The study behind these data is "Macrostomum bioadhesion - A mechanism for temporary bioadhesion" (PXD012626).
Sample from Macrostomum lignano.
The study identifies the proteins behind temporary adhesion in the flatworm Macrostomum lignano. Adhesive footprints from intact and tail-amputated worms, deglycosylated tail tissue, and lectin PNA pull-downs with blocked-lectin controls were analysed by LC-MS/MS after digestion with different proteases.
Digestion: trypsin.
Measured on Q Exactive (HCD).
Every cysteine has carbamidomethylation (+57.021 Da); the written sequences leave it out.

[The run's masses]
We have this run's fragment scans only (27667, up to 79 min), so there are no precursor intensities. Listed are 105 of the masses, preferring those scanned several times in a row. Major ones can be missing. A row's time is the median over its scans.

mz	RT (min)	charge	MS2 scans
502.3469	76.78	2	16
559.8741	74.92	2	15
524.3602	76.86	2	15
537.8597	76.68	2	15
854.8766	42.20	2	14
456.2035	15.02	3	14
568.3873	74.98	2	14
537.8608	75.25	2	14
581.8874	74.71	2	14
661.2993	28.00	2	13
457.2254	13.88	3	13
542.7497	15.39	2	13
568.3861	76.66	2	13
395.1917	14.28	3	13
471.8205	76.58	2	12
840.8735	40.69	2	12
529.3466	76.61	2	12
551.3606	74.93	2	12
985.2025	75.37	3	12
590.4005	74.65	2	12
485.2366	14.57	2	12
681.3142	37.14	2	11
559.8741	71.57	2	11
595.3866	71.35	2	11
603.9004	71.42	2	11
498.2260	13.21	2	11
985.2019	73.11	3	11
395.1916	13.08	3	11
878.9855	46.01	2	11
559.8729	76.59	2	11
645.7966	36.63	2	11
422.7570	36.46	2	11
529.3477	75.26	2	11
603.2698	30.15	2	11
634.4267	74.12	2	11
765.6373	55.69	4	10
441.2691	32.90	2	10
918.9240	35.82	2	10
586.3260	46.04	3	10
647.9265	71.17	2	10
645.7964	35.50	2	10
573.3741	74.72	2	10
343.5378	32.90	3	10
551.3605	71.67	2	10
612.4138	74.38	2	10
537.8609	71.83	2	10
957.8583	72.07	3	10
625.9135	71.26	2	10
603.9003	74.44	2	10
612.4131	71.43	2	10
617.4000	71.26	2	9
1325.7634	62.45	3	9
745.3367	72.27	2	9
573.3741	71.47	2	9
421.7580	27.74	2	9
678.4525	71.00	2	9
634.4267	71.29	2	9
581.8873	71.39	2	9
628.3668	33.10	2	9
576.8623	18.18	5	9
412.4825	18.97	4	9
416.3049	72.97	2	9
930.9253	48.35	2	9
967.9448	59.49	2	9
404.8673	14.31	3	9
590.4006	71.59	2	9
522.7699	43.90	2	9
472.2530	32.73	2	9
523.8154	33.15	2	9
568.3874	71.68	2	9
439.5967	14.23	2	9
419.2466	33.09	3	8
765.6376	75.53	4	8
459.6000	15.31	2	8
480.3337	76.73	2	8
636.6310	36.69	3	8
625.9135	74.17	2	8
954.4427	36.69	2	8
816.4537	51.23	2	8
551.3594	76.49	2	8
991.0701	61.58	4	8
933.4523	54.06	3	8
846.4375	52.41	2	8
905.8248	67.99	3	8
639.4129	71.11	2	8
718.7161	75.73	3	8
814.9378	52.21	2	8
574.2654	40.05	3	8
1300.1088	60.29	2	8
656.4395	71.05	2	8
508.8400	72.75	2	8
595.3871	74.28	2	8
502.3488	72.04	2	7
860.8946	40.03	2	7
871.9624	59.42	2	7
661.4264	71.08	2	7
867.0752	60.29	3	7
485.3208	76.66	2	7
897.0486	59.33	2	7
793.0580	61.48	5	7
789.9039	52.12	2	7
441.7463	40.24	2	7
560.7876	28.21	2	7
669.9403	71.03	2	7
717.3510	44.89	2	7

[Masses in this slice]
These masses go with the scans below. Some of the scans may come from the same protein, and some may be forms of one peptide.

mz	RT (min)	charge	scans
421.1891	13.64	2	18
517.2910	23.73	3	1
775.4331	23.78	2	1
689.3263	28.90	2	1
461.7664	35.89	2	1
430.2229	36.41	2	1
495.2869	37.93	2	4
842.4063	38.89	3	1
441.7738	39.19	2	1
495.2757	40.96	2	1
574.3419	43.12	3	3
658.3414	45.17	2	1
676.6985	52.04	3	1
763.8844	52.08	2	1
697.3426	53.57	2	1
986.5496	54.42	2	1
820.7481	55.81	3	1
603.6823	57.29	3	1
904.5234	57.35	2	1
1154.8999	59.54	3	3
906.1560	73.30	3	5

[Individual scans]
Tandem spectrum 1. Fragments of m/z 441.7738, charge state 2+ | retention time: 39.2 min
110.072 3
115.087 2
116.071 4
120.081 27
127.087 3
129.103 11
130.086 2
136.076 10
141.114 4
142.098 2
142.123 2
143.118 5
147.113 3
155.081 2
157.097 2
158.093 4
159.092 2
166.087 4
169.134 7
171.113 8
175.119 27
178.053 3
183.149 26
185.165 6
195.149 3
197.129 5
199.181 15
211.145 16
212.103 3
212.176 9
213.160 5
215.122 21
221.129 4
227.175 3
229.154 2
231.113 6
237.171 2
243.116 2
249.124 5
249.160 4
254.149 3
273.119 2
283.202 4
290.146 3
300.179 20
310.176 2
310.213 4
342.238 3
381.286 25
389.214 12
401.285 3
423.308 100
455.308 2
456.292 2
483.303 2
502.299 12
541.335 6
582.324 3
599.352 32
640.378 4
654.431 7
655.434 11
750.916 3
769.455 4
First choice: LGLPLVDR
Chance of being right: 0.99
Source protein: NADH dehydrogenase [ubiquinone] 1 beta subcomplex subunit 11, mitochondrial (BOX15_Mlig029159g1, A0A267FWM7)
Matched peaks: 143.118 a2, 158.093 y1-NH3, 171.113 b2, 175.119 y1, 273.119 y2-NH3, 290.146 y2, 300.179 y5²⁺, 310.213 PLV internal, 389.214 y3, 502.299 y4, 582.324 y5-NH3, 599.352 y5, 769.455 y7

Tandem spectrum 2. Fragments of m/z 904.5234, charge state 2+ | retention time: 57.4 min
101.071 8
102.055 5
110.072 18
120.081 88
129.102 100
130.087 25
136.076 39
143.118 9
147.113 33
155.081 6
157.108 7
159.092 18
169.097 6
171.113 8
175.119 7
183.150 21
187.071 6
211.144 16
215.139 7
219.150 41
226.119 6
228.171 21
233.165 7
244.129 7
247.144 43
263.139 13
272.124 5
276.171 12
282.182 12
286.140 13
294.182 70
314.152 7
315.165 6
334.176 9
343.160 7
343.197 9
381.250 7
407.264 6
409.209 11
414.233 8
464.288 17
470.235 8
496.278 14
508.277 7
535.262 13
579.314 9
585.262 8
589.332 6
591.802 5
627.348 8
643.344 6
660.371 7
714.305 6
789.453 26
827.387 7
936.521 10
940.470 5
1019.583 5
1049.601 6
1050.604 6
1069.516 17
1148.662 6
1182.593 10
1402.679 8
First choice: FVVKDAVLFPLAVDFK
Chance of being right: 0.99
Source protein: Hypoxia up-regulated protein 1 (A0A1I8ISK3)
Matched peaks: 120.081 immonium F, 129.102 y1-H2O, 130.087 y1-NH3, 143.118 AV-CO internal, 147.113 y1, 171.113 AV internal, 183.150 PL-CO internal, 187.071 DA internal, 211.144 PL internal, 219.150 a2, 228.171 VK internal, 244.129 KD internal, 247.144 b2, 276.171 y2-H2O, 282.182 PLA internal, 286.140 DAV internal, 294.182 y2, 315.165 KDA internal, 343.197 VKD internal, 381.250 PLAV internal, 409.209 y3, 414.233 VKDA internal, 496.278 PLAVD internal, 508.277 y4, 579.314 y5, 589.332 b5, 643.344 b6-NH3, 660.371 b6, 789.453 y7, 936.521 y8, 1019.583 b9, 1049.601 y9, 1050.604 y9 M+1, 1148.662 y10

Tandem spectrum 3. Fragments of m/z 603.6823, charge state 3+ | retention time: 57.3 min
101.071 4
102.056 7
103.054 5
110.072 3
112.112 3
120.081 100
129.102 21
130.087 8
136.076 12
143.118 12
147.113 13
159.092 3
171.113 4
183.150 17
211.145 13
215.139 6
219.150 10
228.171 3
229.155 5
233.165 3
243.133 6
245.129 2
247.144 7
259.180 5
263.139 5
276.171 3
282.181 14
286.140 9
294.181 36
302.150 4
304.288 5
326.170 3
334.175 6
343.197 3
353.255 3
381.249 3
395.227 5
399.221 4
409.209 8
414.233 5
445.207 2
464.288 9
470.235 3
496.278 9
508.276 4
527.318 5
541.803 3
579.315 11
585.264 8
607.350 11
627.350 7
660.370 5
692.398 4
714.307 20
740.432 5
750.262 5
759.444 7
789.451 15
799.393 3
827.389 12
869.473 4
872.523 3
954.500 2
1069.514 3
First choice: FVVKDAVLFPLAVDFK as its M+1 isotope
Chance of being right: 0.99
Source protein: Hypoxia up-regulated protein 1 (A0A1I8ISK3)
Matched peaks: 120.081 immonium F, 129.102 y1-H2O, 130.087 y1-NH3, 143.118 AV-CO internal, 147.113 y1, 171.113 AV internal, 183.150 PL-CO internal, 211.145 PL internal, 219.150 a2, 228.171 VK internal, 245.129 FP internal, 247.144 b2, 276.171 y2-H2O, 282.181 PLA internal, 286.140 DAV internal, 294.181 y2, 343.197 VKD internal, 381.249 PLAV internal, 395.227 y7²⁺, 399.221 DAVL internal, 409.209 y3, 414.233 VKDA internal, 496.278 PLAVD internal, 508.276 y4, 579.315 y5, 660.370 b6, 692.398 y6, 759.444 b7, 789.451 y7, 872.523 b8

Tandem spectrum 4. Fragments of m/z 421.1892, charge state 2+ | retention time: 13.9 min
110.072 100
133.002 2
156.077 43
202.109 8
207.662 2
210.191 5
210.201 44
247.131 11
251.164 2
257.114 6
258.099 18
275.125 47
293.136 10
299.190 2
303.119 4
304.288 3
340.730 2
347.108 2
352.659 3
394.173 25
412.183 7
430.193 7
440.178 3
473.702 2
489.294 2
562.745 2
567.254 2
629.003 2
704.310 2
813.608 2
First choice: not identified

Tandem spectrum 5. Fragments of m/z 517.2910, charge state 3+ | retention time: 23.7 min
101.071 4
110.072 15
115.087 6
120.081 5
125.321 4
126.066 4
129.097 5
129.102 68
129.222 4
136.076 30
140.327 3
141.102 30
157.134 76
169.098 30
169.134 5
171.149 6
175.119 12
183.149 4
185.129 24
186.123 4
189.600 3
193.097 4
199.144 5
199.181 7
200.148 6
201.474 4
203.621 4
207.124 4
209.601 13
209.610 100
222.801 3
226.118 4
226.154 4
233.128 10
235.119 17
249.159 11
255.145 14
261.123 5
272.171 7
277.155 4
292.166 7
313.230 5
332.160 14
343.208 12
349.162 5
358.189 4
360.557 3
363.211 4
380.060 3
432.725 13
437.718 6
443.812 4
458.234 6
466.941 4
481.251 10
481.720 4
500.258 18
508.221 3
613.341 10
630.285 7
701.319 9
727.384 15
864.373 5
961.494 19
First choice: AILYKPHNIGGNPR
Chance of being right: 0.99
Source protein: Heterogeneous nuclear ribonucleoprotein A1 (A0A1I8J503)
Matched peaks: 110.072 immonium H, 136.076 immonium Y, 157.134 a2, 175.119 y1, 185.129 b2, 255.145 y2-NH3, 272.171 y2, 349.162 PHN internal, 363.211 KPH internal, 432.725 y8²⁺, 481.251 y9²⁺, 500.258 y5, 613.341 y6, 727.384 y7, 961.494 y9

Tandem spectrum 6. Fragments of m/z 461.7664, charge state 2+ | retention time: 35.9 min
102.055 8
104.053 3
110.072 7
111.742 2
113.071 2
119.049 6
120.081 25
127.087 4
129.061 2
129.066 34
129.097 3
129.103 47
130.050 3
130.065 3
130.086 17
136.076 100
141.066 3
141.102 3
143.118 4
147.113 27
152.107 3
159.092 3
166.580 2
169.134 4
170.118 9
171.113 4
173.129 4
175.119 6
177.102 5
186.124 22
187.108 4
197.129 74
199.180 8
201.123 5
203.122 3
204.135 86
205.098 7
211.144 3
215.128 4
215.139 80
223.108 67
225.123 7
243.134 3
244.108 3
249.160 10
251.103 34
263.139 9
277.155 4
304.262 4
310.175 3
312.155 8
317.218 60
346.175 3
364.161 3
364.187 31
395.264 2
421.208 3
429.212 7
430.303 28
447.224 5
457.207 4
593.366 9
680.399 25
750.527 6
First choice: EISYLLGK
Chance of being right: 0.99
Source protein: Hypoxia up-regulated protein 1 (A0A1I8ISK3)
Matched peaks: 102.055 a1, 129.103 y1-H2O, 130.086 y1-NH3, 136.076 immonium Y, 143.118 LG-CO internal, 147.113 y1, 171.113 LG internal, 173.129 IS-CO internal, 186.124 y2-H2O, 187.108 y2-NH3, 201.123 IS internal, 204.135 y2, 215.139 a2, 223.108 SY-CO internal, 225.123 b2-H2O, 243.134 b2, 249.160 YL-CO internal, 251.103 SY internal, 277.155 YL internal, 312.155 b3-H2O, 317.218 y3, 346.175 ISY-H2O internal, 364.187 ISY internal, 430.303 y4, 593.366 y5, 680.399 y6

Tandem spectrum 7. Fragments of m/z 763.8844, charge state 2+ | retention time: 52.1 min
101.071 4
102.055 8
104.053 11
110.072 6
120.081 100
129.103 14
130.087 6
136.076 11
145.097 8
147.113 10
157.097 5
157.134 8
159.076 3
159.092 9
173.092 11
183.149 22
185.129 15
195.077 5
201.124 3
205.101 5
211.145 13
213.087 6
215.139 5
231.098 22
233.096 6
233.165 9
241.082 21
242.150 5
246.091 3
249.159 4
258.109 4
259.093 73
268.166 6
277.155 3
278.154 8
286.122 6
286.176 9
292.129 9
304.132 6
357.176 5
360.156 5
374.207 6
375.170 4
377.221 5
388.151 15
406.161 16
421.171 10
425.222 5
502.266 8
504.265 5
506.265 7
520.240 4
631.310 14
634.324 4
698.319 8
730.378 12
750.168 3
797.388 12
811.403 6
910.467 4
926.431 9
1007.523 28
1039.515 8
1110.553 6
First choice: IATMAIDLGSEFMK
Chance of being right: 0.99
Source protein: Hypoxia up-regulated protein 1 (A0A1I8ISK3)
Matched peaks: 102.055 immonium E, 104.053 immonium M, 120.081 immonium F, 129.103 y1-H2O, 130.087 y1-NH3, 147.113 y1, 157.134 a2, 185.129 b2, 268.166 b3-H2O, 278.154 y2, 286.122 ATM-H2O internal, 286.176 b3, 304.132 ATM internal, 375.170 ATMA internal, 421.171 GSEF internal, 425.222 y3, 698.319 y6, 811.403 y7, 926.431 y8, 1039.515 y9, 1110.553 y10

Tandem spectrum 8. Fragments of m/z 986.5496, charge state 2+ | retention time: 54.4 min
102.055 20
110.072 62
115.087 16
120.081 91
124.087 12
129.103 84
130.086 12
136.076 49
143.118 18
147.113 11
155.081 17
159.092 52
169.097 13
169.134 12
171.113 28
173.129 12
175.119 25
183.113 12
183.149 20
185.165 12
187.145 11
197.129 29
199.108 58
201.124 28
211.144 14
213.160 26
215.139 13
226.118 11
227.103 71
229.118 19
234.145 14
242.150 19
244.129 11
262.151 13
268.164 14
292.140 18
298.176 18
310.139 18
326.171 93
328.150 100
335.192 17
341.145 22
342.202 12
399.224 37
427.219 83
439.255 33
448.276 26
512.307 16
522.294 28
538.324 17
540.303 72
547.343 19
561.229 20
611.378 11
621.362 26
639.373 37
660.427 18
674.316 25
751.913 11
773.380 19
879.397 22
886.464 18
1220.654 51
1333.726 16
First choice: TPEVLVLPDQGYLVLTSK
Chance of being right: 0.99
Source protein: Choline-specific glycerophosphodiester phosphodiesterase (A0A1I8H347)
Matched peaks: 102.055 immonium E, 129.103 y1-H2O, 130.086 y1-NH3, 136.076 immonium Y, 147.113 y1, 171.113 a2, 199.108 b2, 234.145 y2, 310.139 b3-H2O, 326.171 PEV internal, 328.150 b3, 335.192 y3, 341.145 PDQ internal, 342.202 EVL internal, 399.224 a4, 427.219 b4, 439.255 PEVL internal, 448.276 y4, 512.307 a5, 522.294 b5-H2O, 538.324 PEVLV internal, 540.303 b5, 547.343 y5, 561.229 PDQGY internal, 611.378 a6, 621.362 b6-H2O, 639.373 b6, 660.427 y6, 674.316 PDQGYL internal, 1220.654 y11, 1333.726 y12

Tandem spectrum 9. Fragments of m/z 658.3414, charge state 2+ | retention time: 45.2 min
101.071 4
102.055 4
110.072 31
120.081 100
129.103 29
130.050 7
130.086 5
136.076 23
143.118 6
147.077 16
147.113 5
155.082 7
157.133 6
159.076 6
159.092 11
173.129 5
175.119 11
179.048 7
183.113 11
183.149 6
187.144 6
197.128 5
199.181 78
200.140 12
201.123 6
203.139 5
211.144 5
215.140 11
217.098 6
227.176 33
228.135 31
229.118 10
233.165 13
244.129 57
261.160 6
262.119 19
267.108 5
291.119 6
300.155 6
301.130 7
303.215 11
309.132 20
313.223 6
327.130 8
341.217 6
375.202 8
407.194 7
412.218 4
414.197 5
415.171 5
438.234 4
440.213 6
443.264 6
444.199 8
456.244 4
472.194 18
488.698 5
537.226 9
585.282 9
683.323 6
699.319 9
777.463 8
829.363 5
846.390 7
First choice: no peptide assigned

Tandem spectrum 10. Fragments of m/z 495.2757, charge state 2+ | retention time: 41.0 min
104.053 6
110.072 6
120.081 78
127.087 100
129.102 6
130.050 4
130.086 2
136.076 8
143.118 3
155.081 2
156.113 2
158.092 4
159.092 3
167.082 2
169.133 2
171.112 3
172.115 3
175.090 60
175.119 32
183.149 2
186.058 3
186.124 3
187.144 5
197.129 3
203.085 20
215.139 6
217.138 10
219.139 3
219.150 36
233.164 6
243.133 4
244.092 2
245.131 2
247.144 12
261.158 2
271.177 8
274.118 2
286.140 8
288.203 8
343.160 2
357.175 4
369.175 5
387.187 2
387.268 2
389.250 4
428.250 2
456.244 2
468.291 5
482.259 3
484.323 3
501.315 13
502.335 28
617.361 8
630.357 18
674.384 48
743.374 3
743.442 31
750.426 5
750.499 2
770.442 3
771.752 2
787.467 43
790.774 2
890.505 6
First choice: AMLGDLTLR
Chance of being right: 0.99
Source protein: Hypoxia up-regulated protein 1 (A0A1I8ISK3)
Matched peaks: 104.053 immonium M, 158.092 y1-NH3, 175.090 a2, 175.119 y1, 203.085 b2, 271.177 y2-NH3, 286.140 LGD internal, 288.203 y2, 387.187 GDLT internal, 389.250 y3, 484.323 y4-H2O, 502.335 y4, 617.361 y5, 674.384 y6, 770.442 y7-NH3, 787.467 y7

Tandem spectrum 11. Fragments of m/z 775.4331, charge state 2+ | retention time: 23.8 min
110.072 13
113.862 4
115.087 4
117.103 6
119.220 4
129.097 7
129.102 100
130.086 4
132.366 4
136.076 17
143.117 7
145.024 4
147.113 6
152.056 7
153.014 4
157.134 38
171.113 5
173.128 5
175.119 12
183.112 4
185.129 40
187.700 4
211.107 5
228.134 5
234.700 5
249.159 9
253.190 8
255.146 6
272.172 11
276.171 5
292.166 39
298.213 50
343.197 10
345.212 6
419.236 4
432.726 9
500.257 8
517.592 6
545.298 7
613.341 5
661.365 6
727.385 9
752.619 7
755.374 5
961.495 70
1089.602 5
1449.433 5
The same neutral mass as scan 5, at another charge and at about the same time. Shared peaks include that scan's b2, y1, y2, y5, y6, y7, y8²⁺ and y9.
First choice: AILYKPHNIGGNPR
Chance of being right: 0.99
Source protein: Heterogeneous nuclear ribonucleoprotein A1 (A0A1I8J503)
Matched peaks: 110.072 immonium H, 136.076 immonium Y, 143.117 IG-CO internal, 157.134 a2, 171.113 IG internal, 175.119 y1, 185.129 b2, 228.134 NI internal, 255.146 y2-NH3, 272.172 y2, 292.166 YK internal, 298.213 b3, 432.726 y8²⁺, 500.257 y5, 545.298 y10²⁺, 613.341 y6, 727.385 y7, 961.495 y9

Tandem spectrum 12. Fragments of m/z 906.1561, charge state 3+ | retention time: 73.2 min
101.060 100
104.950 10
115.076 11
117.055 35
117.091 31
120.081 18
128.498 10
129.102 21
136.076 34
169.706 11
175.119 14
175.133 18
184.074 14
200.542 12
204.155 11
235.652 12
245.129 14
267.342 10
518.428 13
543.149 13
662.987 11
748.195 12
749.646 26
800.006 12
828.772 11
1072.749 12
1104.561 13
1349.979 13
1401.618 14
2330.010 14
First choice: unidentified

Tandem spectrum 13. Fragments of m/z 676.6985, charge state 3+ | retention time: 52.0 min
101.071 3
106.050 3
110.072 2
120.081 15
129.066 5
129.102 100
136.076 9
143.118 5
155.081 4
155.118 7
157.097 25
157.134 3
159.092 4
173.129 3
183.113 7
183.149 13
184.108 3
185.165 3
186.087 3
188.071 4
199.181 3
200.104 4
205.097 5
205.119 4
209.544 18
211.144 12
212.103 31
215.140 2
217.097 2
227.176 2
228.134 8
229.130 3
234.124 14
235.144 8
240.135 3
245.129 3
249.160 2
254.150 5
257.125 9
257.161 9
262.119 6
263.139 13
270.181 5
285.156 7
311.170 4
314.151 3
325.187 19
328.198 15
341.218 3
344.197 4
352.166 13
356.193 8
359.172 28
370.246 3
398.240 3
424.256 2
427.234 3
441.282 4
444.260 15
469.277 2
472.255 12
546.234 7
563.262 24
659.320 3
First choice: unknown

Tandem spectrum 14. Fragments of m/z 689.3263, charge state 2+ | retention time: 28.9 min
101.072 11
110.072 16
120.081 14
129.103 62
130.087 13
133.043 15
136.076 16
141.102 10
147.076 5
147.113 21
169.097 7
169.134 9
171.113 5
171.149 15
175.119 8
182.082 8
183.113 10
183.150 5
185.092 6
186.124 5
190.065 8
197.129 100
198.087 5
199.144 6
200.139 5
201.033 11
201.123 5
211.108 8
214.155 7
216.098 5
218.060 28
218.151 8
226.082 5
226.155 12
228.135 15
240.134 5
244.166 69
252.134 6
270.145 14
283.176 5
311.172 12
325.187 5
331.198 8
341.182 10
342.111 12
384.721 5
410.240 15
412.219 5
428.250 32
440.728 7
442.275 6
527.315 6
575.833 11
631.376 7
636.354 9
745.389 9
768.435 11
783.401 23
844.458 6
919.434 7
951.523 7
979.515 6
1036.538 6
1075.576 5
First choice: VVSRPEDPVGCY
Chance of being right: 0.90
Source protein: Heterogeneous nuclear ribonucleoprotein A1 (A0A1I8J503)
Matched peaks: 133.043 immonium C(cam), 136.076 immonium Y, 171.149 a2, 182.082 y1, 199.144 b2, 342.111 y2, 440.728 b8²⁺, 442.275 b4, 783.401 b7, 951.523 a9, 979.515 b9, 1036.538 b10

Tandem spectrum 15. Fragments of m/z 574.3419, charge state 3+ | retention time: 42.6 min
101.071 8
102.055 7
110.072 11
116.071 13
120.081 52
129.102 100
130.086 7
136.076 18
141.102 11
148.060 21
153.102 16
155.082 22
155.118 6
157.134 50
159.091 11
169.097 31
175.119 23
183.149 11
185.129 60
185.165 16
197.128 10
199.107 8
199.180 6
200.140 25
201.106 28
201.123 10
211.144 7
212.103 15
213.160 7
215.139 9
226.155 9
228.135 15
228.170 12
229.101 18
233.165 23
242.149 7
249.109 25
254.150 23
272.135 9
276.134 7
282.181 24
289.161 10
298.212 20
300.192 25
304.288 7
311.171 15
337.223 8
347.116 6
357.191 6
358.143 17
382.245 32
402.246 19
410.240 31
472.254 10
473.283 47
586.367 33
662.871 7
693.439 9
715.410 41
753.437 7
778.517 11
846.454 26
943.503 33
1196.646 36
First choice: IAIVKPGVPMEIALNR
Chance of being right: 0.99
Source protein: Hypoxia up-regulated protein 1 (A0A1I8ISK3)
Matched peaks: 102.055 immonium E, 157.134 a2, 175.119 y1, 185.129 b2, 254.150 PGV internal, 272.135 y2-NH3, 289.161 y2, 298.212 b3, 358.143 PME internal, 382.245 VKPG internal, 402.246 y3, 472.254 y8²⁺, 473.283 y4, 586.367 y5, 662.871 y12²⁺, 715.410 y6, 778.517 b8, 846.454 y7, 943.503 y8, 1196.646 y11

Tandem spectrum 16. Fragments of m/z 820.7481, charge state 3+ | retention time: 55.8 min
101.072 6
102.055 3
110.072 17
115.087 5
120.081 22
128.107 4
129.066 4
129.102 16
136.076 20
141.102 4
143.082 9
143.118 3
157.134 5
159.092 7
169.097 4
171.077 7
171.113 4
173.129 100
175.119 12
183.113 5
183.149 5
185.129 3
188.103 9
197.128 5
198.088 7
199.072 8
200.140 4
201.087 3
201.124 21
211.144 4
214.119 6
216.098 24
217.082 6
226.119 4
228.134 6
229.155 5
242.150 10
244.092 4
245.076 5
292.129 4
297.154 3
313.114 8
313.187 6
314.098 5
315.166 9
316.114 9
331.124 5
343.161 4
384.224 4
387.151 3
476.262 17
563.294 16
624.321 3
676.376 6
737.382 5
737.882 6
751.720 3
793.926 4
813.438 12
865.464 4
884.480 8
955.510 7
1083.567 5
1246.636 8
First choice: SINTDEAAALGAVYQAAHLSPGFR as its M+1 isotope
Chance of being right: 0.99
Source protein: Hypoxia up-regulated protein 1 (A0A1I8ISK3)
Matched peaks: 101.072 immonium Q, 102.055 immonium E, 110.072 immonium H, 115.087 AA-CO internal, 120.081 immonium F, 129.066 GA internal, 136.076 immonium Y, 143.082 AA internal, 143.118 LG-CO internal, 157.134 AL-CO internal, 171.113 LG internal, 173.129 a2, 175.119 y1, 183.113 b2-H2O, 185.129 AL internal, 188.103 NT-CO internal, 198.088 NT-H2O internal, 199.072 TD-H2O internal, 200.140 IN-CO internal, 201.087 EA internal, 201.124 b2, 214.119 AAA internal, 216.098 NT internal, 217.082 TD internal, 228.134 IN internal, 242.150 ALG internal, 245.076 DE internal, 292.129 YQ internal, 297.154 b3-H2O, 313.114 NTD-H2O internal, 313.187 AALG internal, 315.166 b3, 316.114 DEA internal, 331.124 NTD internal, 343.161 EAAA internal, 387.151 DEAA internal, 476.262 y4, 563.294 y5, 676.376 y6, 737.382 y14²⁺, 737.882 y14²⁺ M+1, 793.926 y15²⁺, 813.438 y7, 884.480 y8, 955.510 y9, 1083.567 y10, 1246.636 y11

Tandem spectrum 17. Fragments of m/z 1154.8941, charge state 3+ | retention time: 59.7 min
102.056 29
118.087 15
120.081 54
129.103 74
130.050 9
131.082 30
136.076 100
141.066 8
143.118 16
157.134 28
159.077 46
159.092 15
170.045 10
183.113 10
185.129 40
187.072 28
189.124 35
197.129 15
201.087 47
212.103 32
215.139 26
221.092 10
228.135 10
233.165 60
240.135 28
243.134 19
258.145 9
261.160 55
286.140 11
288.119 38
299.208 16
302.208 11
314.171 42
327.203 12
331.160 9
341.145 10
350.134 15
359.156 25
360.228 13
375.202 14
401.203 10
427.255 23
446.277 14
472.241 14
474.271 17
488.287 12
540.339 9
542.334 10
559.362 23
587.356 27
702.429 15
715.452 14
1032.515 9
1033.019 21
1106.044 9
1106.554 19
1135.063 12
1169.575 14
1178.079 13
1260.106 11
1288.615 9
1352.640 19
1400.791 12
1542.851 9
First choice: LFVGGLKPETTEDDLREYFGSYGEVASAEIAV
Chance of being right: 0.90
Source protein: Heterogeneous nuclear ribonucleoprotein A1 (A0A1I8J503)
Matched peaks: 102.056 immonium E, 118.087 y1, 120.081 immonium F, 136.076 immonium Y, 189.124 y2, 228.135 GGL internal, 233.165 a2, 240.135 VAS-H2O internal, 258.145 VAS internal, 261.160 b2, 286.140 GEV internal, 288.119 SAE internal, 299.208 GLK internal, 302.208 y3, 314.171 AEI internal, 327.203 VGGL internal, 350.134 YGE internal, 359.156 ASAE internal, 360.228 b3, 401.203 SAEI internal, 446.277 a5, 474.271 b5, 559.362 a6, 587.356 b6, 715.452 b7, 1032.515 b18²⁺, 1033.019 b18²⁺ M+1, 1106.044 b19²⁺, 1106.554 b19²⁺ M+1, 1169.575 b21-NH3²⁺, 1178.079 b21²⁺, 1352.640 b24²⁺

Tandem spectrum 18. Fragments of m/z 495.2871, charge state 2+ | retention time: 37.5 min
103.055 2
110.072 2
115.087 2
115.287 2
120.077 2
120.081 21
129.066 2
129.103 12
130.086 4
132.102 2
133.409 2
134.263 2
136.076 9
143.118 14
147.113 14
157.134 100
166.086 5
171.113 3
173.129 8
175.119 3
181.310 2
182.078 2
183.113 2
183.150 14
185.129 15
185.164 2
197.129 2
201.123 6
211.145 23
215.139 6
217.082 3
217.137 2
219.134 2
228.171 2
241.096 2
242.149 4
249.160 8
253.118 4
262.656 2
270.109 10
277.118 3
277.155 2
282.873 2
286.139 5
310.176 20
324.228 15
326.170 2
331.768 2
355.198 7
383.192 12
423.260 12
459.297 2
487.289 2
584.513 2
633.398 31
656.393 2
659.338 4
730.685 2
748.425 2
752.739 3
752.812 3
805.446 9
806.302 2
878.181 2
First choice: ALGDPLLYK
Chance of being right: 0.99
Source protein: Hypoxia up-regulated protein 1 (A0A1I8ISK3)
Matched peaks: 129.103 y1-H2O, 130.086 y1-NH3, 136.076 immonium Y, 143.118 LG-CO internal, 147.113 y1, 157.134 a2, 171.113 LG internal, 183.150 PL-CO internal, 185.129 b2, 211.145 PL internal, 242.149 b3, 249.160 LY-CO internal, 270.109 GDP internal, 277.155 LY internal, 286.139 LGD internal, 310.176 y2, 324.228 PLL internal, 326.170 DPL internal, 383.192 LGDP internal, 423.260 y3, 487.289 PLLY internal, 633.398 y5, 748.425 y6, 805.446 y7

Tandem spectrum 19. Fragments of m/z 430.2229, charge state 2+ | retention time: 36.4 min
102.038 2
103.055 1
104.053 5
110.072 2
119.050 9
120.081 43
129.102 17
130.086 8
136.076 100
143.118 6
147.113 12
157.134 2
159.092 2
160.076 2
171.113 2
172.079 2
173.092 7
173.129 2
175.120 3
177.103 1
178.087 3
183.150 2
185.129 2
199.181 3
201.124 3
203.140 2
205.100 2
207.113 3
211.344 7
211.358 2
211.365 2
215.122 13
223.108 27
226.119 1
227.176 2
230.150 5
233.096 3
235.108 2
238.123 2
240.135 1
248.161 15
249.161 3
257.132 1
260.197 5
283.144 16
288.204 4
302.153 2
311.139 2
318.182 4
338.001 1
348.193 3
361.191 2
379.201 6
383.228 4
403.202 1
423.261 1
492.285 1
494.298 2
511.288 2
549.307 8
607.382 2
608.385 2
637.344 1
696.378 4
First choice: YFGLMTK
Chance of being right: 0.99
Source protein: Heterogeneous nuclear ribonucleoprotein A1 (A0A1I8J503)
Matched peaks: 104.053 immonium M, 120.081 immonium F, 129.102 y1-H2O, 130.086 y1-NH3, 136.076 immonium Y, 143.118 GL-CO internal, 147.113 y1, 171.113 GL internal, 205.100 MT-CO internal, 230.150 y2-H2O, 233.096 MT internal, 248.161 y2, 283.144 a2, 302.153 GLM internal, 311.139 b2, 318.182 FGL internal, 361.191 y3-H2O, 379.201 y3, 403.202 GLMT internal, 492.285 y4, 549.307 y5, 696.378 y6

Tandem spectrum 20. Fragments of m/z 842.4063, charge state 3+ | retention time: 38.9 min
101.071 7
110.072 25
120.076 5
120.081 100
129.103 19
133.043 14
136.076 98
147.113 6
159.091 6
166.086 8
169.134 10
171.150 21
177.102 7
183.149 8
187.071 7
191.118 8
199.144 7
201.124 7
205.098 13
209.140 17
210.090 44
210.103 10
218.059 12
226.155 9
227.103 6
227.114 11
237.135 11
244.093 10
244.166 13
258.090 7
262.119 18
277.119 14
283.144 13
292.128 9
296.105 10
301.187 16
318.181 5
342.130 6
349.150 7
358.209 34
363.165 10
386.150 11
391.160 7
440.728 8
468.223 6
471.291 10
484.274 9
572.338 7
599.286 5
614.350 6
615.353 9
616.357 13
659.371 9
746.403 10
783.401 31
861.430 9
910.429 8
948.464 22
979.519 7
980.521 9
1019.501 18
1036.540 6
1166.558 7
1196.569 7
Against scan 14, the neutral mass is about 1147.56 Da heavier. Recurring here: scan 14's b2, b7, b8²⁺, b9 and b10.
First choice: VVSRPEDPVGCYFASDSSTLGGPK
Chance of being right: 0.99
Source protein: Heterogeneous nuclear ribonucleoprotein A1 (A0A1I8J503)
Matched peaks: 120.081 immonium F, 129.103 y1-H2O, 133.043 immonium C(cam), 136.076 immonium Y, 147.113 y1, 171.150 a2, 199.144 b2, 218.059 GC internal, 226.155 y2-H2O, 227.103 PE internal, 244.166 y2, 301.187 y3, 342.130 PED internal, 358.209 y4, 440.728 b8²⁺, 471.291 y5, 572.338 y6, 659.371 y7, 746.403 y8, 783.401 b7, 861.430 y9, 948.464 y10, 979.519 b9, 980.521 b9 M+1, 1019.501 y11, 1036.540 b10, 1166.558 y12, 1196.569 b11

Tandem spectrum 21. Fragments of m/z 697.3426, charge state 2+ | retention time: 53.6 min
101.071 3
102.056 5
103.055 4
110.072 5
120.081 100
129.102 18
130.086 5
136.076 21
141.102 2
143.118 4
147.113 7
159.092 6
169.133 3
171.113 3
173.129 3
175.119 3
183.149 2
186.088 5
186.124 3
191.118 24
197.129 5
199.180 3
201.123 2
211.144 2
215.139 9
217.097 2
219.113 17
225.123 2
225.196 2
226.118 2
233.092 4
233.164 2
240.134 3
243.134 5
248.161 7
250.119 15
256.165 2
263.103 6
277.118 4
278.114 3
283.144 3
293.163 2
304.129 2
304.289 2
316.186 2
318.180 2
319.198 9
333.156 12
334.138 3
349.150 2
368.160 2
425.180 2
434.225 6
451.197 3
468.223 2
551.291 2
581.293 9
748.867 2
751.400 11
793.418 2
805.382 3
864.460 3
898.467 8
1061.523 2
First choice: FANYFGIFDATK
Chance of being right: 0.99
Source protein: Heterogeneous nuclear ribonucleoprotein A1 (A0A1I8J503)
Matched peaks: 120.081 immonium F, 129.102 y1-H2O, 130.086 y1-NH3, 136.076 immonium Y, 143.118 GI-CO internal, 147.113 y1, 171.113 GI internal, 186.088 AN internal, 191.118 a2, 219.113 b2, 248.161 y2, 250.119 NY-CO internal, 263.103 FD internal, 278.114 NY internal, 318.180 FGI internal, 319.198 y3, 333.156 b3, 334.138 FDA internal, 349.150 ANY internal, 368.160 YFG internal, 425.180 NYF internal, 434.225 y4, 581.293 y5, 751.400 y7, 898.467 y8, 1061.523 y9

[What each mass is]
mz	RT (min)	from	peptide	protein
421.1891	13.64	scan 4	unassigned	-
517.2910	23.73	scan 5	AILYKPHNIGGNPR	Heterogeneous nuclear ribonucleoprotein A1 (A0A1I8J503)
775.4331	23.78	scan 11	AILYKPHNIGGNPR	Heterogeneous nuclear ribonucleoprotein A1 (A0A1I8J503)
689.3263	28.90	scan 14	VVSRPEDPVGCY	Heterogeneous nuclear ribonucleoprotein A1 (A0A1I8J503)
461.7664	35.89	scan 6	EISYLLGK	Hypoxia up-regulated protein 1 (A0A1I8ISK3)
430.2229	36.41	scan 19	YFGLMTK	Heterogeneous nuclear ribonucleoprotein A1 (A0A1I8J503)
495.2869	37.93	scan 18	ALGDPLLYK	Hypoxia up-regulated protein 1 (A0A1I8ISK3)
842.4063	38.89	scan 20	VVSRPEDPVGCYFASDSSTLGGPK	Heterogeneous nuclear ribonucleoprotein A1 (A0A1I8J503)
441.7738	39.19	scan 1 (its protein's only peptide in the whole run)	LGLPLVDR	NADH dehydrogenase [ubiquinone] 1 beta subcomplex subunit 11, mitochondrial (A0A267FWM7) (rests on one peptide)
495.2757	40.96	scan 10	AMLGDLTLR	Hypoxia up-regulated protein 1 (A0A1I8ISK3)
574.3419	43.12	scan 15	IAIVKPGVPMEIALNR	Hypoxia up-regulated protein 1 (A0A1I8ISK3)
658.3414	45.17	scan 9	unassigned	-
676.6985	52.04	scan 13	unassigned	-
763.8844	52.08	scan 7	IATMAIDLGSEFMK	Hypoxia up-regulated protein 1 (A0A1I8ISK3)
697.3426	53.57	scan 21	FANYFGIFDATK	Heterogeneous nuclear ribonucleoprotein A1 (A0A1I8J503)
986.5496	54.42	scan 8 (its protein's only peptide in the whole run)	TPEVLVLPDQGYLVLTSK	Choline-specific glycerophosphodiester phosphodiesterase (A0A1I8H347) (rests on one peptide)
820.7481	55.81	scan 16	SINTDEAAALGAVYQAAHLSPGFR as its M+1 isotope	Hypoxia up-regulated protein 1 (A0A1I8ISK3)
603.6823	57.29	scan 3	FVVKDAVLFPLAVDFK as its M+1 isotope	Hypoxia up-regulated protein 1 (A0A1I8ISK3)
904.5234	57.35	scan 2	FVVKDAVLFPLAVDFK	Hypoxia up-regulated protein 1 (A0A1I8ISK3)
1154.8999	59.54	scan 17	LFVGGLKPETTEDDLREYFGSYGEVASAEIAV	Heterogeneous nuclear ribonucleoprotein A1 (A0A1I8J503)
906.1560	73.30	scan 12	unassigned	-

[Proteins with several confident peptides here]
- Scans 2, 3, 6, 7, 10, 15, 16 and 18: 7 peptides of Hypoxia up-regulated protein 1 (A0A1I8ISK3). These scans cover residues 392-421, 767-790, 794-809, 862-870, 1140-1148 and 1238-1245 of its 1453 residues.
- Scans 5, 11, 14, 17, 19, 20 and 21: 6 peptides of Heterogeneous nuclear ribonucleoprotein A1 (A0A1I8J503). These scans cover residues 110-141, 165-178, 762-773, 818-841 and 863-869 of its 900 residues.